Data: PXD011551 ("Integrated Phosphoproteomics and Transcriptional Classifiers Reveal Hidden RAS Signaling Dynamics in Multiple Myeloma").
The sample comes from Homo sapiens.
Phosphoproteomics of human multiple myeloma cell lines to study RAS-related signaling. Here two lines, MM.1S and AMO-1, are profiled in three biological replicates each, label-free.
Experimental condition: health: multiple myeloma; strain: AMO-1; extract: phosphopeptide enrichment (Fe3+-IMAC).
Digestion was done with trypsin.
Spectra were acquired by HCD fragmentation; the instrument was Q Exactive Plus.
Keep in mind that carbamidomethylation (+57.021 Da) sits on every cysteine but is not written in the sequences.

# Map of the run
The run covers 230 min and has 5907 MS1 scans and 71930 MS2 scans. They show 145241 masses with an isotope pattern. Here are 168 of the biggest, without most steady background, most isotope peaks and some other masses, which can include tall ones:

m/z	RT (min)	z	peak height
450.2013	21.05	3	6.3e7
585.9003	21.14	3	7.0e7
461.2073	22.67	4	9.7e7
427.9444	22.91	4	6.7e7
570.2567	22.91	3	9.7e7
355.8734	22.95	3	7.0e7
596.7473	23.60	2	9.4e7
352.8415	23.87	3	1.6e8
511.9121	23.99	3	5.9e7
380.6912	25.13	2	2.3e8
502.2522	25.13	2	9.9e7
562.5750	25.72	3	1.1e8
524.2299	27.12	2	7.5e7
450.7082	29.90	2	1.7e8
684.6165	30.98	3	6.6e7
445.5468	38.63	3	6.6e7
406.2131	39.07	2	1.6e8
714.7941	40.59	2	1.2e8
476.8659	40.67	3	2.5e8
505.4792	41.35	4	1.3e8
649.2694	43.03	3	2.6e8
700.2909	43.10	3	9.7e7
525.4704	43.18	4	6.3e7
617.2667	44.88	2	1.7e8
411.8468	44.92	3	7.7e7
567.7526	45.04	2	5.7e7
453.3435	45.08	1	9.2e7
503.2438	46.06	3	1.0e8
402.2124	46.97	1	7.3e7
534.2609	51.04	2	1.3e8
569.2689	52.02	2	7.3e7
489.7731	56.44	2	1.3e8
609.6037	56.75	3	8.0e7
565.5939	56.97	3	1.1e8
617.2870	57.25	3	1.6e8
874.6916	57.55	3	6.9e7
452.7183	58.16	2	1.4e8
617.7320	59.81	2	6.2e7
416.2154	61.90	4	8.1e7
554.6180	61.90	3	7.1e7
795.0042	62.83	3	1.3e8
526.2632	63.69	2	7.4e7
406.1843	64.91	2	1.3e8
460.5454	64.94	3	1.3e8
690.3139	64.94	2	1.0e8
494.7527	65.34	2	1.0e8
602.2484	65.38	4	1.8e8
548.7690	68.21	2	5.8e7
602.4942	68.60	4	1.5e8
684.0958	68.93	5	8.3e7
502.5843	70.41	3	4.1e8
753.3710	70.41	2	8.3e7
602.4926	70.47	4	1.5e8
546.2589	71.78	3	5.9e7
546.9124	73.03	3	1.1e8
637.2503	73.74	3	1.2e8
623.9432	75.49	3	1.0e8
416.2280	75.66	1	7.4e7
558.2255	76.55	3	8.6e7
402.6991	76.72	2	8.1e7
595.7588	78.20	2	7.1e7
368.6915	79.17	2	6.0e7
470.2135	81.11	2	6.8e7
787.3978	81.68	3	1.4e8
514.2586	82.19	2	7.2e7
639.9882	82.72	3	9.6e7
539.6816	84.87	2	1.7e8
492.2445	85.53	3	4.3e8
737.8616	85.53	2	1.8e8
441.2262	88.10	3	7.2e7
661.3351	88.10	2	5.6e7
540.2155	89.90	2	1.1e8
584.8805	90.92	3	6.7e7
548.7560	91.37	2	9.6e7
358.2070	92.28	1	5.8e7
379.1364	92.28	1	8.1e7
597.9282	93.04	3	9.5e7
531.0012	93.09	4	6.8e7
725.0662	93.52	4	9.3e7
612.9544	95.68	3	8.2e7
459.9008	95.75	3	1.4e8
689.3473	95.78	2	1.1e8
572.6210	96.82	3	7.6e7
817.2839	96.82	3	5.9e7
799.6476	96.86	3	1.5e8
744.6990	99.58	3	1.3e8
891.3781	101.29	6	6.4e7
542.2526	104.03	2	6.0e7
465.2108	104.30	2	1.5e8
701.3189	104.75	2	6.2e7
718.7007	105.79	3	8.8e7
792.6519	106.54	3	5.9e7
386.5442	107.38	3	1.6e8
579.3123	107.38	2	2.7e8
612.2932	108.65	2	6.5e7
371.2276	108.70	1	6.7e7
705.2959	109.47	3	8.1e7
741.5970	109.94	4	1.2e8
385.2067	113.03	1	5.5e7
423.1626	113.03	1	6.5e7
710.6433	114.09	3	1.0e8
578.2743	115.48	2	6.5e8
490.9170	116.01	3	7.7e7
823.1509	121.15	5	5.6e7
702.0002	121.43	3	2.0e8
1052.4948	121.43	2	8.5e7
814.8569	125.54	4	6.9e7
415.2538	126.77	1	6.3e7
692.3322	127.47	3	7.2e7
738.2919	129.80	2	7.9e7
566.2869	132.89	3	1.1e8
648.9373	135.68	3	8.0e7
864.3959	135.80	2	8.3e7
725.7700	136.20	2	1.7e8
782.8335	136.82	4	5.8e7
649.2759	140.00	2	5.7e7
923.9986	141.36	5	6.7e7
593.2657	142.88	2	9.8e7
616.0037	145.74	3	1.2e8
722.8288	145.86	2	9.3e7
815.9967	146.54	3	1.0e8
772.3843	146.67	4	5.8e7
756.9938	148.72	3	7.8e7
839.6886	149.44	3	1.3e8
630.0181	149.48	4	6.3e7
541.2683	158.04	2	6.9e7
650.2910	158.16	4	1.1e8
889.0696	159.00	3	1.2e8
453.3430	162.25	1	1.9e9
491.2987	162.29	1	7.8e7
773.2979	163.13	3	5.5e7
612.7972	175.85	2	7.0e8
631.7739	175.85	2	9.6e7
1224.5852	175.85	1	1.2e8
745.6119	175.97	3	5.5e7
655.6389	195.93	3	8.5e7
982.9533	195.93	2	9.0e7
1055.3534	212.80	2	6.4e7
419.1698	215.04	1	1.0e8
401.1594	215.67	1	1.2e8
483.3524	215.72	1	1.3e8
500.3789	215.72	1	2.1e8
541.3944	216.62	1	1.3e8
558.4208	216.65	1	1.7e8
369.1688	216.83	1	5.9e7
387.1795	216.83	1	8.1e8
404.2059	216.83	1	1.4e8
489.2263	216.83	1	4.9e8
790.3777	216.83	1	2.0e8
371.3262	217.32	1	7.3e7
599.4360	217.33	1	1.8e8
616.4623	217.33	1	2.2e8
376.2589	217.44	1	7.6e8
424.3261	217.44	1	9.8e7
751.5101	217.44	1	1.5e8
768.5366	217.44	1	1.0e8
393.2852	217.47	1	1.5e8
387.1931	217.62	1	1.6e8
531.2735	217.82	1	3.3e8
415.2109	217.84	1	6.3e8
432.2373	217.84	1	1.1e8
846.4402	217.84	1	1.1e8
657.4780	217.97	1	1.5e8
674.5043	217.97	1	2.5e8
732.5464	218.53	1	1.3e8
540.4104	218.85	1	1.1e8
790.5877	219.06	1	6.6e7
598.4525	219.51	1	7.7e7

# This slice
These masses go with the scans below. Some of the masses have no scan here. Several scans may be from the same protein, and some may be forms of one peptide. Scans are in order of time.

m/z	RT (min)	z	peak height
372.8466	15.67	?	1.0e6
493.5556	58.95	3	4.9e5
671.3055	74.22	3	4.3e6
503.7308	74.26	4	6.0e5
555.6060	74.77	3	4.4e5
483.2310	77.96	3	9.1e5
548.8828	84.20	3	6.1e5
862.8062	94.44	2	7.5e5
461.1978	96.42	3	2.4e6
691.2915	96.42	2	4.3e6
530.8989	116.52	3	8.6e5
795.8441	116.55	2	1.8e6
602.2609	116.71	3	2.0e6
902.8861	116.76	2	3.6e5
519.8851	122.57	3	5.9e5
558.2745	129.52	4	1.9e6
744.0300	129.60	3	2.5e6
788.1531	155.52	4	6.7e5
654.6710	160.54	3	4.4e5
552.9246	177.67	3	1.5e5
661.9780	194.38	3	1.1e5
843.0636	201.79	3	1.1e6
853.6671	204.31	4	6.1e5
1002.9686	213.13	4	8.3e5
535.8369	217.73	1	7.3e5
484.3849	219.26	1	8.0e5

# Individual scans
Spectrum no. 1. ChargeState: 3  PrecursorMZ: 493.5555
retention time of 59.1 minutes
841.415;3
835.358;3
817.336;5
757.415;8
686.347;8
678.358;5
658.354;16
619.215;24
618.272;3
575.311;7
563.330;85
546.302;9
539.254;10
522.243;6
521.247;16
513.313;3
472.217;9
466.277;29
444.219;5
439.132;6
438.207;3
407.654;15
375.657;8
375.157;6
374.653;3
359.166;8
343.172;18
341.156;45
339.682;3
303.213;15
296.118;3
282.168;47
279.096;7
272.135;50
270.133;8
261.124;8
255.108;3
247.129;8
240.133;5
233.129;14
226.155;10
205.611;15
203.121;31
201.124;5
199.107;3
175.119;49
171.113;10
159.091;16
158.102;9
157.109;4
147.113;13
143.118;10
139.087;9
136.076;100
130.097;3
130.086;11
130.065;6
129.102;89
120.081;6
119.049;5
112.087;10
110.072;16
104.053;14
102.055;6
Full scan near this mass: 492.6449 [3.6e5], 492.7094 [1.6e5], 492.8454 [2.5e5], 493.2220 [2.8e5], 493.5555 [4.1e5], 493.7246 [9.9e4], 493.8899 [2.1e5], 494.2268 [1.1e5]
Peak labels: 175.119 = y1; 303.213 = y2; 466.277 = y3; 563.330 = y4; 282.168 = y4++; 678.358 = y5; 339.682 = y5++; 841.415 = y6; 272.135 = b2; 439.132 = b3; 157.109 = y1-H2O; 546.302 = y4-NH3; 255.108 = b2-NH3; 341.156 = b3-H3PO4; 438.207 = b4-H3PO4; 539.254 = b5-H3PO4; 270.133 = b5-H3PO4++; 171.113 = int PT-CO; 199.107 = int PT; 233.129 = int PY-CO; 261.124 = int PY; 279.096 = int YD; 112.087 = imm R-NH3; 136.076 = imm Y
Best hit: RDS(ph)PTYDPYKR via the M+1 peak
Confidence: 95%

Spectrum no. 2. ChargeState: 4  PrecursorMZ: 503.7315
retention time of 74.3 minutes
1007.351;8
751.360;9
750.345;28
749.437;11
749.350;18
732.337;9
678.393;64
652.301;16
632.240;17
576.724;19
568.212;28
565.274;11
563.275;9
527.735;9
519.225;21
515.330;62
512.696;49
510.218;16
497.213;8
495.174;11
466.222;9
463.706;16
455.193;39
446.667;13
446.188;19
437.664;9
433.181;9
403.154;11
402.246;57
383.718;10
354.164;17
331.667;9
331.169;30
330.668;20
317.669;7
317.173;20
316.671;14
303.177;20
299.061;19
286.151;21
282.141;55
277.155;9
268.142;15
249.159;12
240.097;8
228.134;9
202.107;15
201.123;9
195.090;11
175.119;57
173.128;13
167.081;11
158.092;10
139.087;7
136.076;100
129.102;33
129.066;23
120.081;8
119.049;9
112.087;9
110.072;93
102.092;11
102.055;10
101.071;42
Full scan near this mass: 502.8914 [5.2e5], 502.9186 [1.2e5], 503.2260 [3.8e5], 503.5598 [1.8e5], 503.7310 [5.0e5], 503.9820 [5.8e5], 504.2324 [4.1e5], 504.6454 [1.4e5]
Peak labels: 175.119 = y1; 303.177 = y2; 402.246 = y3; 515.330 = y4; 678.393 = y5; 749.437 = y6; 195.090 = b2; 403.154 = b7++; 446.667 = b8++; 1007.351 = b9; 568.212 = b10++; 632.240 = b11++; 158.092 = y1-NH3; 286.151 = y2-NH3; 354.164 = b7-H3PO4++; 437.664 = b8-H2O++; 455.193 = b9-H3PO4++; 495.174 = b9-H2O++; 519.225 = b10-H3PO4++; 129.066 = int GA; 228.134 = int VQ; 249.159 = int YL-CO; 277.155 = int YL; 101.071 = imm Q; 110.072 = imm H; 112.087 = imm R-NH3; 136.076 = imm Y
Best hit: HGARTS(ph)DSDQQAYLVQR
Confidence: 65%
Not ruled out: HGART(ph)SDSDQQAYLVQR (confidence 35%)

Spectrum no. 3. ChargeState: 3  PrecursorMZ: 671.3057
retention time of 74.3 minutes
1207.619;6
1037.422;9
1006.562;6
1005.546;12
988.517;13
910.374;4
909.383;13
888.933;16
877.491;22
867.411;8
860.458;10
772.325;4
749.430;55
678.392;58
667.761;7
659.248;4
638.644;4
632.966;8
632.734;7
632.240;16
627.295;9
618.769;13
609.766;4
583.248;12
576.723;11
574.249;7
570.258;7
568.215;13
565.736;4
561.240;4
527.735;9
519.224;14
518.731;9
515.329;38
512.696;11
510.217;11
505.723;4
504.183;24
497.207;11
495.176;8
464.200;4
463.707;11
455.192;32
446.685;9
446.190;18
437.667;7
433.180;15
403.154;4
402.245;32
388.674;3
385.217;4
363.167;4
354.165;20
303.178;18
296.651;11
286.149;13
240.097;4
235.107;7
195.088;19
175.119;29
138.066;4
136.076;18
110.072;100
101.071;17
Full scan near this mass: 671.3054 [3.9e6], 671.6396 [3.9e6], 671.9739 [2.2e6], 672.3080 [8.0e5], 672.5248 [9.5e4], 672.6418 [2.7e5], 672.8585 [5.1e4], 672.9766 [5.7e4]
Peak labels: 175.119 = y1; 303.178 = y2; 402.245 = y3; 515.329 = y4; 678.392 = y5; 749.430 = y6; 877.491 = y7; 1005.546 = y8; 195.088 = b2; 403.154 = b7++; 504.183 = b9++; 568.215 = b10++; 632.240 = b11++; 667.761 = b12++; 286.149 = y2-NH3; 385.217 = y3-NH3; 860.458 = y7-NH3; 988.517 = y8-NH3; 888.933 = y16-H3PO4++; 296.651 = b6-H3PO4++; 354.165 = b7-H3PO4++; 437.667 = b8-H2O++; 909.383 = b9-H3PO4; 455.192 = b9-H3PO4++; 495.176 = b9-H2O++; 519.224 = b10-H3PO4++; 583.248 = b11-H3PO4++; 618.769 = b12-H3PO4++; 659.248 = b12-NH3++; 638.644 = p-H3PO4+++; 235.107 = int AY; 363.167 = int QAY; 101.071 = imm Q; 110.072 = imm H; 136.076 = imm Y
Best hit: HGARTS(ph)DSDQQAYLVQR
Confidence: 70%
Not ruled out: HGART(ph)SDSDQQAYLVQR (confidence 25%)

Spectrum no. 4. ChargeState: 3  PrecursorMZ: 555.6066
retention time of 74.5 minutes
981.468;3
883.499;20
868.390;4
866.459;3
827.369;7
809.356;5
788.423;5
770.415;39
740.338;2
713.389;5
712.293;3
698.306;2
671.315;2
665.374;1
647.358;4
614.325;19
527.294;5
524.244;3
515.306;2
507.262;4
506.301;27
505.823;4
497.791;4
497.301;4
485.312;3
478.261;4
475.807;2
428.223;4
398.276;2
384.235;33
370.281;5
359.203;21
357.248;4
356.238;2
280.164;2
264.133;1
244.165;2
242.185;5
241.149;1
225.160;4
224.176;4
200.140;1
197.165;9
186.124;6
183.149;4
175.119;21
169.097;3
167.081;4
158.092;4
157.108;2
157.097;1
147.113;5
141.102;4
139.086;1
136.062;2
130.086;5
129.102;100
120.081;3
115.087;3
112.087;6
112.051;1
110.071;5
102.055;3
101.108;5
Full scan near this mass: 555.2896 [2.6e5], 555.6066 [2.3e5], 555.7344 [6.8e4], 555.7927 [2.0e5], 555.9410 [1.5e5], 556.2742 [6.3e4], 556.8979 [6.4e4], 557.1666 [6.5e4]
Peak labels: 147.113 = y1; 357.248 = y3; 524.244 = y4; 698.306 = y6; 384.235 = b3; 241.149 = b4++; 665.374 = b6; 866.459 = b9; 129.102 = y1-H2O; 130.086 = y1-NH3; 242.185 = y2-H2O; 647.358 = b6-H2O; 356.238 = a3; 101.108 = imm K; 112.087 = imm R-NH3
Best hit: RINPPSSGGTSSS(ph)PIK
Confidence: 80%
Not ruled out: RINPPSSGGTS(ph)SSPIK (confidence 5%)

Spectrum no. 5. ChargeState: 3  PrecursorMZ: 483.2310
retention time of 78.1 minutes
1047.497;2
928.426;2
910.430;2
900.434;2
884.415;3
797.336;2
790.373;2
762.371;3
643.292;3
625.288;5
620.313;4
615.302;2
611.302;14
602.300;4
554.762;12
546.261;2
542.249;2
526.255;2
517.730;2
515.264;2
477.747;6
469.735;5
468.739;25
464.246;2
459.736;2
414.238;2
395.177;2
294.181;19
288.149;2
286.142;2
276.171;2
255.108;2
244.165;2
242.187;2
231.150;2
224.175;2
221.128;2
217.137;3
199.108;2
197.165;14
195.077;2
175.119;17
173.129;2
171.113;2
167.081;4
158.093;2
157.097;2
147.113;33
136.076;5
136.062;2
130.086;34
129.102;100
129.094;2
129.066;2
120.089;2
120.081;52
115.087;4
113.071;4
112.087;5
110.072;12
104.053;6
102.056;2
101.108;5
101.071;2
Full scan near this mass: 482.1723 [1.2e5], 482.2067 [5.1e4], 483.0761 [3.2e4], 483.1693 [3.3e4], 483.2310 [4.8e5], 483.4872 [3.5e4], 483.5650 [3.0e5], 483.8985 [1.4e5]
Peak labels: 147.113 = y1; 294.181 = y2; 517.730 = y8++; 242.187 = b2; 414.238 = b4; 129.102 = y1-H2O; 130.086 = y1-NH3; 276.171 = y2-H2O; 468.739 = y8-H3PO4++; 526.255 = y9-H3PO4++; 554.762 = y10-H3PO4++; 611.302 = y11-H3PO4++; 224.175 = b2-H2O; 199.108 = b4-NH3++; 602.300 = b11-H3PO4++; 101.108 = a1; 171.113 = int LG; 286.142 = int LGD; 288.149 = int MR; 104.053 = imm M; 112.087 = imm R-NH3; 120.081 = imm F
Best hit: KLGDMRNS(ph)ATFK
Confidence: 70%
Not ruled out: KLGDMRNSAT(ph)FK (confidence 25%)

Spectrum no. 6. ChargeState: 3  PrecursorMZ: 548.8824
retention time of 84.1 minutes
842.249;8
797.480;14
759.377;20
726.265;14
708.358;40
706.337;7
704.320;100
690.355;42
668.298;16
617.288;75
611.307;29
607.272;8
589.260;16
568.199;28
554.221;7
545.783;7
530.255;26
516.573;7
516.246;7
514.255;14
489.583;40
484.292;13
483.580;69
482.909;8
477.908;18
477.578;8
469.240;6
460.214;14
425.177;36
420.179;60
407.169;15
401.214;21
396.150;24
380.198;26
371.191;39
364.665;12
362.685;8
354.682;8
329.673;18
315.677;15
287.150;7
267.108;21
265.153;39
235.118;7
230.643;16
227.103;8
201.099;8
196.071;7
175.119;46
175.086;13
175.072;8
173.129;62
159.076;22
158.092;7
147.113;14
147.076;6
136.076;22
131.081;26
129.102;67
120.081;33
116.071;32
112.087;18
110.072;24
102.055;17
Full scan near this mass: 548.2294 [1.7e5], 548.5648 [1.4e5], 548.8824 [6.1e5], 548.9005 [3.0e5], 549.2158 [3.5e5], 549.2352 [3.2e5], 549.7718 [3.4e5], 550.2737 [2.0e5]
Peak labels: 116.071 = y1; 401.214 = y3; 530.255 = y4; 617.288 = y5; 704.320 = y6; 159.076 = b2; 842.249 = b9; 227.103 = y2-H2O; 131.081 = a2; 460.214 = int SSER; 102.055 = imm E; 112.087 = imm R-NH3
Best hit: SASS(ph)GAEGDVSSEREP
Confidence: 45%
Not ruled out: SAS(ph)SGAEGDVSSEREP (confidence 45%)

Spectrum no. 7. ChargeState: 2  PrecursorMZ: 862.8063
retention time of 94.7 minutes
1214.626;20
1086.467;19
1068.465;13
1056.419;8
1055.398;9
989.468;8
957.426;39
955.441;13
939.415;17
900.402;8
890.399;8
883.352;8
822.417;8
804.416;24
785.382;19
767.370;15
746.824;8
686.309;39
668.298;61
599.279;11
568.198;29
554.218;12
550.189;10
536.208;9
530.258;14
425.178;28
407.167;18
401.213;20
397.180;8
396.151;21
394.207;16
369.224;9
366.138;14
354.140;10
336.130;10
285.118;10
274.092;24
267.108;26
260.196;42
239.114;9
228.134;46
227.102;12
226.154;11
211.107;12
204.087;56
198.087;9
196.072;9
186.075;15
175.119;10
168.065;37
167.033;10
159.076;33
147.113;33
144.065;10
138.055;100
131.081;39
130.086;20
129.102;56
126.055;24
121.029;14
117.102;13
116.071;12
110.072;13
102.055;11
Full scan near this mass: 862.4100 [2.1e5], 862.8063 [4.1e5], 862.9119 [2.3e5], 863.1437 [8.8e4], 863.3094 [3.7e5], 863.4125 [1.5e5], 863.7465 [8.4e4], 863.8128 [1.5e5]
Peak labels: 116.071 = y1; 401.213 = y3; 530.258 = y4; 883.352 = y7; 1055.398 = y9; 159.076 = b2; 227.102 = y2-H2O; 599.279 = y5-H3PO4; 686.309 = y6-H3PO4; 785.382 = y7-H3PO4; 900.402 = y8-H3PO4; 957.426 = y9-H3PO4; 1086.467 = y10-H3PO4; 131.081 = a2; 102.055 = imm E
Best hit: SAS(ph)SGAEGDVSS(ph)EREP
Confidence: 55%
Not ruled out: SASS(ph)GAEGDVSS(ph)EREP (confidence 35%)

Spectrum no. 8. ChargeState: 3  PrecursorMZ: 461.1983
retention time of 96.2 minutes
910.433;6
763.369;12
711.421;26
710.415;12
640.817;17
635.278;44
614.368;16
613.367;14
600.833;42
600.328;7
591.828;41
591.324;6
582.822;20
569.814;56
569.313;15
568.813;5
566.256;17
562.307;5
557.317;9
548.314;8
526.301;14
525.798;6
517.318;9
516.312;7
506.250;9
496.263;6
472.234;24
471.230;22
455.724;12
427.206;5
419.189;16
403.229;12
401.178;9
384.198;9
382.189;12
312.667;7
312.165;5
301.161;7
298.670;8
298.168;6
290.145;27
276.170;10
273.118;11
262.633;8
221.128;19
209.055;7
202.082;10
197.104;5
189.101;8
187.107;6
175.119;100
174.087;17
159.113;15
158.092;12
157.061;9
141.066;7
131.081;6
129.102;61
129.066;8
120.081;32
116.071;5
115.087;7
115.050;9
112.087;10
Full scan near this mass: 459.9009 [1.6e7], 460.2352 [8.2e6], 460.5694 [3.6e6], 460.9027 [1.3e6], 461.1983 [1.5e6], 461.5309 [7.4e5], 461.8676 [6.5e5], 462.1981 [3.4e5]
Peak labels: 175.119 = y1; 290.145 = y2; 419.189 = y3; 566.256 = y4; 202.082 = b2; 273.118 = b3; 158.092 = y1-NH3; 401.178 = y3-H2O; 635.278 = y5-H3PO4; 763.369 = y6-H3PO4; 382.189 = y6-H3PO4++; 910.433 = y7-H3PO4; 455.724 = y7-H3PO4++; 506.250 = y8-H3PO4++; 174.087 = a2; 112.087 = imm R-NH3; 120.081 = imm F
Best hit: NSATFKS(ph)FEDR
Confidence: 99%

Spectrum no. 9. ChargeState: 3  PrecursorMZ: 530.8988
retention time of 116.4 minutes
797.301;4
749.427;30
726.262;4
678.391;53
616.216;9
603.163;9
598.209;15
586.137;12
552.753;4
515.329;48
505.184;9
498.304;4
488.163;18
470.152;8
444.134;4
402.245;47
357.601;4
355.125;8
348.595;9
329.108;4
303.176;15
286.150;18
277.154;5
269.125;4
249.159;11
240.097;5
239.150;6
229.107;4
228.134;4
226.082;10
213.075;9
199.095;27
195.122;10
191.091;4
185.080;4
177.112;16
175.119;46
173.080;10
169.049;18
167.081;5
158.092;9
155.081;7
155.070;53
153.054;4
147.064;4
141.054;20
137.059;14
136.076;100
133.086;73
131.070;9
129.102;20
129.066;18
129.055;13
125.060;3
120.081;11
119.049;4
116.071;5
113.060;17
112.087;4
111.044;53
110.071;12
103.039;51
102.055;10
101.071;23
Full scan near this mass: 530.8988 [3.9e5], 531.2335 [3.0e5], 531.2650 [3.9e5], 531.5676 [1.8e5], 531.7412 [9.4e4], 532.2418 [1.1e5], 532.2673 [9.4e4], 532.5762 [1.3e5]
Peak labels: 175.119 = y1; 303.176 = y2; 402.245 = y3; 515.329 = y4; 678.391 = y5; 749.427 = y6; 586.137 = b5; 158.092 = y1-NH3; 286.150 = y2-NH3; 498.304 = y4-NH3; 488.163 = b5-H3PO4; 616.216 = b6-H3PO4; 101.071 = imm Q; 112.087 = imm R-NH3; 136.076 = imm Y
Best hit: TSDS(ph)DQQAYLVQR
Confidence: 50%
Not ruled out: TS(ph)DSDQQAYLVQR (confidence 35%); T(ph)SDSDQQAYLVQR (confidence 15%)

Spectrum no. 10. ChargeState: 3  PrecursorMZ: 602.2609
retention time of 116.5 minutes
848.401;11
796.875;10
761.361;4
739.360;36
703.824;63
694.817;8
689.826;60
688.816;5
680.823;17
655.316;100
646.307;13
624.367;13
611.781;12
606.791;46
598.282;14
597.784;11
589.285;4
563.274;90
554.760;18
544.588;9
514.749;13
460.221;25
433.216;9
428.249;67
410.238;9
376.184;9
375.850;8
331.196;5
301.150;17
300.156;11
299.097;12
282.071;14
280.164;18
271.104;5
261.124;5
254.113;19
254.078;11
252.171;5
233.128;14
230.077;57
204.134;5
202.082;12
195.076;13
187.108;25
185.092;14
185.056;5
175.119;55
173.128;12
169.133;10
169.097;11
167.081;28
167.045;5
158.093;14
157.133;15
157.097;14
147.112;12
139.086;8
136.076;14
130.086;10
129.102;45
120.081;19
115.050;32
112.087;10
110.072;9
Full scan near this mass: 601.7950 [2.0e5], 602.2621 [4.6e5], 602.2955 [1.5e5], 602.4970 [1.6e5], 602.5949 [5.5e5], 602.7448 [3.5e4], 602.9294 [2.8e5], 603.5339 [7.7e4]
Peak labels: 175.119 = y1; 433.216 = y7++; 514.749 = y8++; 563.274 = y9++; 606.791 = y10++; 655.316 = y11++; 115.050 = b2; 230.077 = b3; 158.093 = y1-NH3; 761.361 = y6-NH3; 848.401 = y7-NH3; 554.760 = y9-NH3++; 597.784 = y10-H2O++; 598.282 = y10-NH3++; 646.307 = y11-H2O++; 689.826 = y12-H3PO4++; 739.360 = y13-H3PO4++; 796.875 = y14-H3PO4++; 202.082 = a3; 157.097 = int PS-CO; 167.081 = int PS-H2O; 185.092 = int PS; 233.128 = int PY-CO; 261.124 = int PY; 112.087 = imm R-NH3; 136.076 = imm Y
Best hit: GGDVS(ph)PSPYSSSSWRR
Confidence: 95%

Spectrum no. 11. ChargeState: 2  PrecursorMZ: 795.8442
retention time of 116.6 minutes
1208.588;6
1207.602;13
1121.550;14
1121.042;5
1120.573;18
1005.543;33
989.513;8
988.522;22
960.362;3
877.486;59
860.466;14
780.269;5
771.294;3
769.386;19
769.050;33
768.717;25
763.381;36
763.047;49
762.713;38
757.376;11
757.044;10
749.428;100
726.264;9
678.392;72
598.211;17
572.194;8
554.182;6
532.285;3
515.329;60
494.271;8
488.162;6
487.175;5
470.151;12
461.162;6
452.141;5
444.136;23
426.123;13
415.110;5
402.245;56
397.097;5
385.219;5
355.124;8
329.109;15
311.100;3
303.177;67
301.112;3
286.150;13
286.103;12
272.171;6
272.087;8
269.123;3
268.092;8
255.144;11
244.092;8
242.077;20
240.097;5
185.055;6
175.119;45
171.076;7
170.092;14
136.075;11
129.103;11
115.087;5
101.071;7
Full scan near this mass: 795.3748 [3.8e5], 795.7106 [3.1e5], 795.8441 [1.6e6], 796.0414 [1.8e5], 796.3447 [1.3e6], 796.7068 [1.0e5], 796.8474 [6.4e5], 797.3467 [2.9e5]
Peak labels: 175.119 = y1; 303.177 = y2; 402.245 = y3; 515.329 = y4; 678.392 = y5; 749.428 = y6; 877.486 = y7; 1005.543 = y8; 1120.573 = y9; 1207.602 = y10; 286.150 = y2-NH3; 385.219 = y3-NH3; 860.466 = y7-NH3; 988.522 = y8-NH3; 171.076 = b2-H3PO4; 286.103 = b3-H3PO4; 488.162 = b5-H3PO4; 244.092 = int DQ; 101.071 = imm Q; 136.075 = imm Y
Best hit: TS(ph)DSDQQAYLVQR
Confidence: 80%
Not ruled out: T(ph)SDSDQQAYLVQR (confidence 20%)

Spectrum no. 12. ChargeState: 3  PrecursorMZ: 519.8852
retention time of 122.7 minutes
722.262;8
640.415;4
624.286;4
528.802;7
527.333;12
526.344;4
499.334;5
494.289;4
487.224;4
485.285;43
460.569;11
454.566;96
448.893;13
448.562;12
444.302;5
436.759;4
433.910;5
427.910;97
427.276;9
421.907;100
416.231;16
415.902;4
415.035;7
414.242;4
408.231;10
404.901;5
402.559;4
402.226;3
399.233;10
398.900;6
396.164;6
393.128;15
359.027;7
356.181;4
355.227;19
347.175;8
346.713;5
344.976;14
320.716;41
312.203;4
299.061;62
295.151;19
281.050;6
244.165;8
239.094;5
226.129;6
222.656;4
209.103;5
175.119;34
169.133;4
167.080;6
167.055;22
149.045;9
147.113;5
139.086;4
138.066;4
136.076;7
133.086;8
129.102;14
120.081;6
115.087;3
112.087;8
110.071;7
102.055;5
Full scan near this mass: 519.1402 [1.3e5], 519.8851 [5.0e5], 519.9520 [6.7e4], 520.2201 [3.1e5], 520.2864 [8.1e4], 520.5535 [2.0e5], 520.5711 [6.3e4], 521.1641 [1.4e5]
Peak labels: 175.119 = y1; 444.302 = y3; 222.656 = y3++; 320.716 = y5++; 427.276 = y3-NH3; 526.344 = y4-NH3; 312.203 = y5-NH3++; 355.227 = y6-H3PO4++; 436.759 = y7-H3PO4++; 485.285 = y8-H3PO4++; 226.129 = b2-H3PO4; 393.128 = b3-H3PO4; 487.224 = p-H3PO4+++; 112.087 = imm R-NH3; 136.076 = imm Y
Best hit: S(ph)RS(ph)PYS(ph)PVLRR
Confidence: 99%

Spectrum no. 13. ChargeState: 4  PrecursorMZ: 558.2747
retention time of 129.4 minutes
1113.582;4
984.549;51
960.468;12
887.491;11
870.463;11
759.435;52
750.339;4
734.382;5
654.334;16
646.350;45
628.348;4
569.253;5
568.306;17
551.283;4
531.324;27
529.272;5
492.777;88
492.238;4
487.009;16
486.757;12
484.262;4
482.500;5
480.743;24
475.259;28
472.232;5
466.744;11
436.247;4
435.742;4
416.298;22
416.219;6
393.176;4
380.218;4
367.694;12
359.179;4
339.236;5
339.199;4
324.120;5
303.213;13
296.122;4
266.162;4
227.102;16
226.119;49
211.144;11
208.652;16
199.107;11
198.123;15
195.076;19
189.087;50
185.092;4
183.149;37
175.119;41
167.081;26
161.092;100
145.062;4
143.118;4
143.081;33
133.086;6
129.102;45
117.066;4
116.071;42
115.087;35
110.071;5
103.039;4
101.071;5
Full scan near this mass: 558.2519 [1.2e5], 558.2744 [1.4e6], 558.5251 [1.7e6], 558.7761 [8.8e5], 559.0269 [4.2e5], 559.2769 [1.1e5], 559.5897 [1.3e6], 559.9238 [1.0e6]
Peak labels: 175.119 = y1; 303.213 = y2; 416.298 = y3; 208.652 = y3++; 531.324 = y4; 266.162 = y4++; 646.350 = y5; 759.435 = y6; 380.218 = y6++; 887.491 = y7; 984.549 = y8; 492.777 = y8++; 1113.582 = y9; 492.238 = y12+++; 189.087 = b2; 870.463 = y7-NH3; 484.262 = y8-NH3++; 161.092 = a2; 167.081 = int SP-H2O; 183.149 = int PL-CO; 185.092 = int SP; 198.123 = int PQ-CO; 199.107 = int PE-CO; 211.144 = int PL; 226.119 = int PQ; 227.102 = int PE; 339.199 = int PQL; 339.236 = int PLK; 568.306 = int PLKDN; 569.253 = int PQLDD; 101.071 = imm Q
Best hit: TSPLKDNPS(ph)PEPQLDDIKR
Confidence: 95%

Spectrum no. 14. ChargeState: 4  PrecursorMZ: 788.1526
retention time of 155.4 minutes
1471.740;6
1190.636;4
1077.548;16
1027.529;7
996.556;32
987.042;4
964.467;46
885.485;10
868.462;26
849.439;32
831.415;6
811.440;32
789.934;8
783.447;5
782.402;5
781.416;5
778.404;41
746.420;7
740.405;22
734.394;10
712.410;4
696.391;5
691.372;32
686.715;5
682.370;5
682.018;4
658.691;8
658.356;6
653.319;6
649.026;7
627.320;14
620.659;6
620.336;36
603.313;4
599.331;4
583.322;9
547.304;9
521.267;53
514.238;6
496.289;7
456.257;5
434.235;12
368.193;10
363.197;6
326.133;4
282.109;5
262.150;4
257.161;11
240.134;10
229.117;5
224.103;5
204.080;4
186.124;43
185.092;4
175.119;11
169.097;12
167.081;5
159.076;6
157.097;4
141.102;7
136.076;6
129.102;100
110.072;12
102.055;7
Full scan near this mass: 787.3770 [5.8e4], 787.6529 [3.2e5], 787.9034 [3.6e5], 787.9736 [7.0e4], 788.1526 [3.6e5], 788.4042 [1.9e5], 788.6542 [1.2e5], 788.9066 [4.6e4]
Peak labels: 175.119 = y1; 262.150 = y2; 363.197 = y3; 434.235 = y4; 521.267 = y5; 620.336 = y6; 691.372 = y7; 778.404 = y8; 849.439 = y9; 964.467 = y10; 1077.548 = y11; 1190.636 = y12; 514.238 = b4; 627.320 = b5; 740.405 = b6; 811.440 = b7; 868.462 = b8; 996.556 = b9; 547.304 = b10++; 682.370 = b13++; 746.420 = b14++; 789.934 = b15++; 653.319 = b18+++; 603.313 = y6-NH3; 1471.740 = y15-H3PO4; 1027.529 = y21-H3PO4++; 712.410 = a6; 783.447 = a7; 141.102 = int PA-CO; 157.097 = int SP-CO; 159.076 = int AS; 167.081 = int SP-H2O; 169.097 = int PA; 185.092 = int SP; 186.124 = int GK; 229.117 = int DL; 240.134 = int PAA; 257.161 = int QK; 368.193 = int PAAQ; 496.289 = int PAAQK; 583.322 = int PAAQKS; 102.055 = imm E
Best hit: NNREILAGKPAAQKSPS(ph)DLLDASAVSATSR via the M+2 peak
Confidence: 80%
Not ruled out: NNREILAGKPAAQKS(ph)PSDLLDASAVSATSR via the M+2 peak (confidence 15%)

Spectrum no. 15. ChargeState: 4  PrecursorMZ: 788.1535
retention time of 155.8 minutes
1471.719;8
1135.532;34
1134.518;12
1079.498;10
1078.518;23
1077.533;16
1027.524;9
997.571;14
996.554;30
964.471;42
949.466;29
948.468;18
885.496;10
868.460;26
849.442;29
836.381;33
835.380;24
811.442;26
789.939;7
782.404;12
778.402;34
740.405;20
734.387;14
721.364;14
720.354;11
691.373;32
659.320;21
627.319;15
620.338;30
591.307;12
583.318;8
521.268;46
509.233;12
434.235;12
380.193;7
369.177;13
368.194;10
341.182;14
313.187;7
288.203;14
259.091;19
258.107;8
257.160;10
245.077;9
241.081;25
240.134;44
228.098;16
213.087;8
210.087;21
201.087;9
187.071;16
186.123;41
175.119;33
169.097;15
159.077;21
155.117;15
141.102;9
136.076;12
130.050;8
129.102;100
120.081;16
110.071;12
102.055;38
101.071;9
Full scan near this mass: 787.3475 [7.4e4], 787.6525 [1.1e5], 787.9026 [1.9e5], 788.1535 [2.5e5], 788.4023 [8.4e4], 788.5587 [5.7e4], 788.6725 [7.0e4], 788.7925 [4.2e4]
Peak labels: 175.119 = y1; 434.235 = y4; 521.268 = y5; 620.338 = y6; 691.373 = y7; 778.402 = y8; 849.442 = y9; 964.471 = y10; 627.319 = b5; 740.405 = b6; 811.442 = b7; 868.460 = b8; 996.554 = b9; 789.939 = b15++; 240.134 = int PAA; 257.160 = int AGK; 313.187 = int KSP; 368.194 = int PAAQ; 583.318 = int PAAQKS; 101.071 = imm Q; 102.055 = imm E
Best hit: NNREILAGKPAAQKSPS(ph)DLLDASAVSATSR via the M+2 peak
Confidence: 75%
Not ruled out: NNREILAGKPAAQKS(ph)PSDLLDASAVSATSR via the M+2 peak (confidence 20%)

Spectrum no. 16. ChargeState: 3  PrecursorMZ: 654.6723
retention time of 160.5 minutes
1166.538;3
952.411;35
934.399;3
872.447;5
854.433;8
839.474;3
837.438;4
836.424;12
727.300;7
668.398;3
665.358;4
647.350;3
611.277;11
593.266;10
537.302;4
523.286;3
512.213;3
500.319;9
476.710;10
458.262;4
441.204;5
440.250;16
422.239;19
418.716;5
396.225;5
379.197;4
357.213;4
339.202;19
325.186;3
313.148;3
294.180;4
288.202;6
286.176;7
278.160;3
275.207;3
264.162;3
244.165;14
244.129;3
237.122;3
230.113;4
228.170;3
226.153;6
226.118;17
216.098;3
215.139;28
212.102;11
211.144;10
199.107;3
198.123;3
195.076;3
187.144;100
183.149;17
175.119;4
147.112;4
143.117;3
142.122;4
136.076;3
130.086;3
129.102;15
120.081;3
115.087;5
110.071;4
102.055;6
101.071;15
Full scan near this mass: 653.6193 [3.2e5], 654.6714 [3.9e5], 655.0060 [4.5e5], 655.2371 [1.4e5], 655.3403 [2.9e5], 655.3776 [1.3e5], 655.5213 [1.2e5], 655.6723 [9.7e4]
Peak labels: 147.112 = y1; 244.165 = y2; 512.213 = y4; 727.300 = y6; 952.411 = y8; 476.710 = y8++; 1166.538 = y10; 215.139 = b2; 286.176 = b3; 357.213 = b4; 458.262 = b5; 668.398 = b7; 129.102 = y1-H2O; 130.086 = y1-NH3; 226.153 = y2-H2O; 379.197 = y7-H3PO4++; 854.433 = y8-H3PO4; 934.399 = y8-H2O; 339.202 = b4-H2O; 440.250 = b5-H2O; 537.302 = b6-H2O; 187.144 = a2; 183.149 = int PI-CO; 198.123 = int PQ-CO; 199.107 = int TP; 211.144 = int PI; 212.102 = int QT-H2O; 216.098 = int QS; 226.118 = int PQ; 230.113 = int QT; 244.129 = int AAT; 313.148 = int PQS; 101.071 = imm Q
Best hit: TIAATPIQTLPQSQST(ph)PK
Confidence: 50%
Not ruled out: TIAATPIQTLPQSQS(ph)TPK (confidence 45%)

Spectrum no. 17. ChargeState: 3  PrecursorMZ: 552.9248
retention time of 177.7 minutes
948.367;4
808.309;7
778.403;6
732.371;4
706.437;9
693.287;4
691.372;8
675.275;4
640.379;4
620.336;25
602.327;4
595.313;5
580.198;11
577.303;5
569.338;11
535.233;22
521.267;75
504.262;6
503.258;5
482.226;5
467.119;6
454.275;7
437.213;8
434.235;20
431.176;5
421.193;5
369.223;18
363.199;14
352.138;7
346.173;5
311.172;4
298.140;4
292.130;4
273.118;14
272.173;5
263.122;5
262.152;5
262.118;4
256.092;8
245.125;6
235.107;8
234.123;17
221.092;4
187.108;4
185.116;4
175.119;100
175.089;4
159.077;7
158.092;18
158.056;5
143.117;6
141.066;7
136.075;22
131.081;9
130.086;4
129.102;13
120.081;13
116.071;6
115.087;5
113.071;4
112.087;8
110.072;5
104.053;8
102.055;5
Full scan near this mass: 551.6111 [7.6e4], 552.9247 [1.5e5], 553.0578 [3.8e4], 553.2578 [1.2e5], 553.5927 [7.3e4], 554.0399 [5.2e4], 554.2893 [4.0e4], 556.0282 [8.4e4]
Peak labels: 175.119 = y1; 262.152 = y2; 363.199 = y3; 434.235 = y4; 521.267 = y5; 620.336 = y6; 691.372 = y7; 778.403 = y8; 467.119 = b4; 580.198 = b5; 693.287 = b6; 808.309 = b7; 158.092 = y1-NH3; 245.125 = y2-NH3; 346.173 = y3-NH3; 503.258 = y5-H2O; 602.327 = y6-H2O; 482.226 = b5-H3PO4; 595.313 = b6-H3PO4; 675.275 = b6-H2O; 948.367 = b9-H2O; 131.081 = int AS-CO; 141.066 = int AS-H2O; 159.077 = int AS; 187.108 = int VS; 112.087 = imm R-NH3
Best hit: S(ph)PSDLLDASAVSATSR
Confidence: 65%
Not ruled out: SPS(ph)DLLDASAVSATSR (confidence 25%)

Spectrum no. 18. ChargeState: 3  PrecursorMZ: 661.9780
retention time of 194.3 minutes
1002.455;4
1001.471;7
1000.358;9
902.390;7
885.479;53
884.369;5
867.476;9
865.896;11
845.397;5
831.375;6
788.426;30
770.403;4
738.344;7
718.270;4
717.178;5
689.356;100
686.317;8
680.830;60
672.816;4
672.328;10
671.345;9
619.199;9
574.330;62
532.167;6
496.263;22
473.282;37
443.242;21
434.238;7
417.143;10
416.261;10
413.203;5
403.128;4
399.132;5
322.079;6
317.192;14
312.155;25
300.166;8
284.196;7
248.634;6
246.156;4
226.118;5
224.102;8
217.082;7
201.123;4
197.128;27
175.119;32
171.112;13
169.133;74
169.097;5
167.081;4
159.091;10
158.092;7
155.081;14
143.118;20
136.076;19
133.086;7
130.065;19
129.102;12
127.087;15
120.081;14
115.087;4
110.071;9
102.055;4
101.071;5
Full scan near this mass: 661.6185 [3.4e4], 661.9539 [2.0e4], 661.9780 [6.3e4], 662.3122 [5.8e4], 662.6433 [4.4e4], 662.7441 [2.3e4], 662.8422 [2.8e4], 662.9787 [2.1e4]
Peak labels: 175.119 = y1; 246.156 = y2; 317.192 = y3; 416.261 = y4; 473.282 = y5; 574.330 = y6; 689.356 = y7; 788.426 = y8; 885.479 = y9; 443.242 = y9++; 171.112 = b2; 284.196 = b3; 1000.358 = b9; 158.092 = y1-NH3; 300.166 = y3-NH3; 671.345 = y7-H2O; 672.328 = y7-NH3; 434.238 = y9-H2O++; 686.317 = b7-H3PO4; 902.390 = b9-H3PO4; 143.118 = a2; 169.133 = int VP-CO; 197.128 = int VP; 201.123 = int LS; 217.082 = int TD; 312.155 = int DVP; 413.203 = int TDVP
Best hit: GLLSDS(ph)MTDVPVDTGVAAR
Confidence: 55%
Not ruled out: GLLS(ph)DSMTDVPVDTGVAAR (confidence 30%); GLLSDSMT(ph)DVPVDTGVAAR (confidence 15%)

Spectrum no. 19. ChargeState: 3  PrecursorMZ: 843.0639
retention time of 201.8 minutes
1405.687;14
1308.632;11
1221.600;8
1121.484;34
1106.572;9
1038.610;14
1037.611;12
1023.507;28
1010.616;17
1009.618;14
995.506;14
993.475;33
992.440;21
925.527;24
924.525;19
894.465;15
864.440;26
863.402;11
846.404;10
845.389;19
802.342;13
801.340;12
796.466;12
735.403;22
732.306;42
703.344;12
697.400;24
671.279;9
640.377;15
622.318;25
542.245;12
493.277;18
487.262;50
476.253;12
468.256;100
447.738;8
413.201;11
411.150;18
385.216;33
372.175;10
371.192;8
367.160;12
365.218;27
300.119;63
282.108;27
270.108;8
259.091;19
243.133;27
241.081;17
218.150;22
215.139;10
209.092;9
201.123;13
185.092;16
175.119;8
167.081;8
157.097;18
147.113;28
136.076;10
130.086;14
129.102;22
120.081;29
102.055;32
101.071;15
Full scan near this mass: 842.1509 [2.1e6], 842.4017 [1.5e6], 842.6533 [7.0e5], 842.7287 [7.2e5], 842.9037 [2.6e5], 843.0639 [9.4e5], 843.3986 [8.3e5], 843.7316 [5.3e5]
Peak labels: 147.113 = y1; 218.150 = y2; 365.218 = y3; 493.277 = y4; 622.318 = y5; 735.403 = y6; 864.440 = y7; 1106.572 = y9; 1221.600 = y10; 1308.632 = y11; 1405.687 = y12; 703.344 = y12++; 385.216 = b3; 863.402 = b7; 992.440 = b8; 1121.484 = b9; 129.102 = y1-H2O; 130.086 = y1-NH3; 201.123 = y2-NH3; 476.253 = y4-NH3; 468.256 = b4-H3PO4; 732.306 = b6-H2O; 845.389 = b7-H2O; 894.465 = b8-H3PO4; 447.738 = b8-H3PO4++; 1023.507 = b9-H3PO4; 157.097 = int PS-CO; 167.081 = int PS-H2O; 185.092 = int PS; 215.139 = int LE-CO; 241.081 = int EE-H2O; 243.133 = int LE; 259.091 = int EE; 282.108 = int PSD-H2O; 300.119 = int PSD; 371.192 = int LEQ; 372.175 = int LEE; 413.201 = int PSDL; 542.245 = int PSDLE; 101.071 = imm Q; 102.055 = imm E; 120.081 = imm F
Best hit: RIDT(ph)PSLEEPSDLEELEQFAK via the M+1 peak
Confidence: 98%

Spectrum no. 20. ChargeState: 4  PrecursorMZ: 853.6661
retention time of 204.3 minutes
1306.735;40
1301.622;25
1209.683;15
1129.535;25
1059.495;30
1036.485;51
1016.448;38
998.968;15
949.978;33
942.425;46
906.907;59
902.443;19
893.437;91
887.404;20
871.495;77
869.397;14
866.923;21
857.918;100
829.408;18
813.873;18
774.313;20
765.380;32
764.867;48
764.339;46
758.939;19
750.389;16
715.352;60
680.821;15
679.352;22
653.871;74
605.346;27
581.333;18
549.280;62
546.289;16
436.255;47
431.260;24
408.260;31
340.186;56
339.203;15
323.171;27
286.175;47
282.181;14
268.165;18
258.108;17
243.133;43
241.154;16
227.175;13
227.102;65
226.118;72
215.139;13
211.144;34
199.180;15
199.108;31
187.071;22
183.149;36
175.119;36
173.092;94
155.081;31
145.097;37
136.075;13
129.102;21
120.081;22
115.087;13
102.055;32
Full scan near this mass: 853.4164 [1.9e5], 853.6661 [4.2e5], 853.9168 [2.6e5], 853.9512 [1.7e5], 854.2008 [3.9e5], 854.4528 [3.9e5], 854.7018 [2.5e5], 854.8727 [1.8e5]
Peak labels: 175.119 = y1; 549.280 = y5; 1036.485 = y10; 764.339 = y14++; 813.873 = y15++; 906.907 = y17++; 942.425 = y18++; 998.968 = y19++; 173.092 = b2; 286.175 = b3; 1059.495 = b12; 1301.622 = b14; 829.408 = y16-H3PO4++; 869.397 = y16-H2O++; 857.918 = y17-H3PO4++; 893.437 = y18-H3PO4++; 949.978 = y19-H3PO4++; 155.081 = b2-H2O; 268.165 = b3-H2O; 145.097 = a2; 183.149 = int LP-CO; 187.071 = int GE; 199.108 = int PT; 199.180 = int LL-CO; 211.144 = int LP; 215.139 = int EL-CO; 226.118 = int PGA; 227.175 = int LL; 243.133 = int EL; 258.108 = int AGE; 282.181 = int ALP; 102.055 = imm E; 120.081 = imm F
Best hit: TALPTSGSSAGELELLAGEVPARS(ph)PGAFDMSGVR via the M+1 peak
Confidence: 90%

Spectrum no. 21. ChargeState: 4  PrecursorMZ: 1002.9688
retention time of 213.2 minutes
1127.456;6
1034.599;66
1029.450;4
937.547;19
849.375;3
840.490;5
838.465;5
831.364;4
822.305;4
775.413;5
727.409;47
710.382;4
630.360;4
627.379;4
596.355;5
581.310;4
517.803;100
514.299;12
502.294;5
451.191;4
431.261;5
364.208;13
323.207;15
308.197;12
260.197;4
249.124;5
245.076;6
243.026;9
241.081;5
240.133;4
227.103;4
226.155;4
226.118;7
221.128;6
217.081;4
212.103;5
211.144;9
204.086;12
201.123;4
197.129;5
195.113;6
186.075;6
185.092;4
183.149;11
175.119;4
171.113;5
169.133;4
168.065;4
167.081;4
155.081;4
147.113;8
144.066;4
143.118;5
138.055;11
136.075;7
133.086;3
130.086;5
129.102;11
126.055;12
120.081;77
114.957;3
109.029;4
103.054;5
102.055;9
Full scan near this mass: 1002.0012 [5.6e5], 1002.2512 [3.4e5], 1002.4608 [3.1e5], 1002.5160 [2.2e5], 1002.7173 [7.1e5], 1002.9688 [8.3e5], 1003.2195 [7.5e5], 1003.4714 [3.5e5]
Peak labels: none made
Best hit: not identified

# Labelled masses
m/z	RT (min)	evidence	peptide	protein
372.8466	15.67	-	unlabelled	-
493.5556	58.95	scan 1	RDS(ph)PTYDPYKR via the M+1 peak	CLASRP
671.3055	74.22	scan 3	HGARTS(ph)DSDQQAYLVQR (site uncertain)	OPTN
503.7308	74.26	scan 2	HGARTS(ph)DSDQQAYLVQR (site uncertain)	OPTN
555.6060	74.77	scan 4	RINPPSSGGTSSS(ph)PIK (site uncertain)	POU2F1
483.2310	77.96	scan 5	KLGDMRNS(ph)ATFK (site uncertain)	TPD52L2
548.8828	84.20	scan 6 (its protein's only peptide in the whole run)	SASS(ph)GAEGDVSSEREP (site uncertain)	DTD1 (rests on one peptide)
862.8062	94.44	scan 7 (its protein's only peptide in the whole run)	SAS(ph)SGAEGDVSS(ph)EREP (site uncertain)	DTD1 (rests on one peptide)
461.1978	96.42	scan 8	NSATFKS(ph)FEDR	TPD52L2
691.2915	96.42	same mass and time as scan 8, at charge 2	NSATFKS(ph)FEDR	TPD52L2
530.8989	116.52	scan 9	TSDS(ph)DQQAYLVQR (site uncertain)	OPTN
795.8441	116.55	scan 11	TS(ph)DSDQQAYLVQR (site uncertain)	OPTN
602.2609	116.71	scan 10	GGDVS(ph)PSPYSSSSWRR	CDK13
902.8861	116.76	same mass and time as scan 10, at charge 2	GGDVS(ph)PSPYSSSSWRR	CDK13
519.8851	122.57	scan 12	S(ph)RS(ph)PYS(ph)PVLRR	CDK13
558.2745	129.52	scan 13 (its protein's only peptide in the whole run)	TSPLKDNPS(ph)PEPQLDDIKR	EAF1 (rests on one peptide)
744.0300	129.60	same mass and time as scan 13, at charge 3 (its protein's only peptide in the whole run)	TSPLKDNPS(ph)PEPQLDDIKR	EAF1 (rests on one peptide)
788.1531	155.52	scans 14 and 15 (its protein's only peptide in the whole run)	NNREILAGKPAAQKSPS(ph)DLLDASAVSATSR via the M+2 peak (site uncertain)	STX10 (rests on one peptide)
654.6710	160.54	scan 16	TIAATPIQTLPQSQST(ph)PK (site uncertain)	POU2F1
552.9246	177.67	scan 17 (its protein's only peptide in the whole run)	S(ph)PSDLLDASAVSATSR (site uncertain)	STX10 (rests on one peptide)
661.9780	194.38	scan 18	GLLSDS(ph)MTDVPVDTGVAAR (site uncertain)	TPD52L2
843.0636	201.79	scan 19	RIDT(ph)PSLEEPSDLEELEQFAK via the M+1 peak	POU2F1
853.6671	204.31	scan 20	TALPTSGSSAGELELLAGEVPARS(ph)PGAFDMSGVR via the M+1 peak	EPN1
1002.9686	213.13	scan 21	unlabelled	-
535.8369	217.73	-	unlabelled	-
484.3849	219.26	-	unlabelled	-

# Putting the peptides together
- Scans 2, 3, 9 and 11: 2 peptides of Optineurin (OPTN, Q96CV9). These scans cover residues 521-537 of its 577 residues.
- Scans 4, 16 and 19: 3 peptides of POU domain, class 2, transcription factor 1 (POU2F1, P14859). These scans cover residues 255-293 and 436-451 of its 743 residues.
- Scans 5, 8 and 18: 3 peptides of Tumor protein D54 (TPD52L2, O43399). These scans cover residues 16-34 and 154-170 of its 206 residues.
- Scans 10 and 12: 2 peptides of Cyclin-dependent kinase 13 (CDK13, Q14004). These scans cover residues 379-405 of its 1512 residues.
- Scans 14, 15 and 17: 2 peptides of Syntaxin-10 (STX10, O60499). These scans cover residues 118-147 of its 249 residues.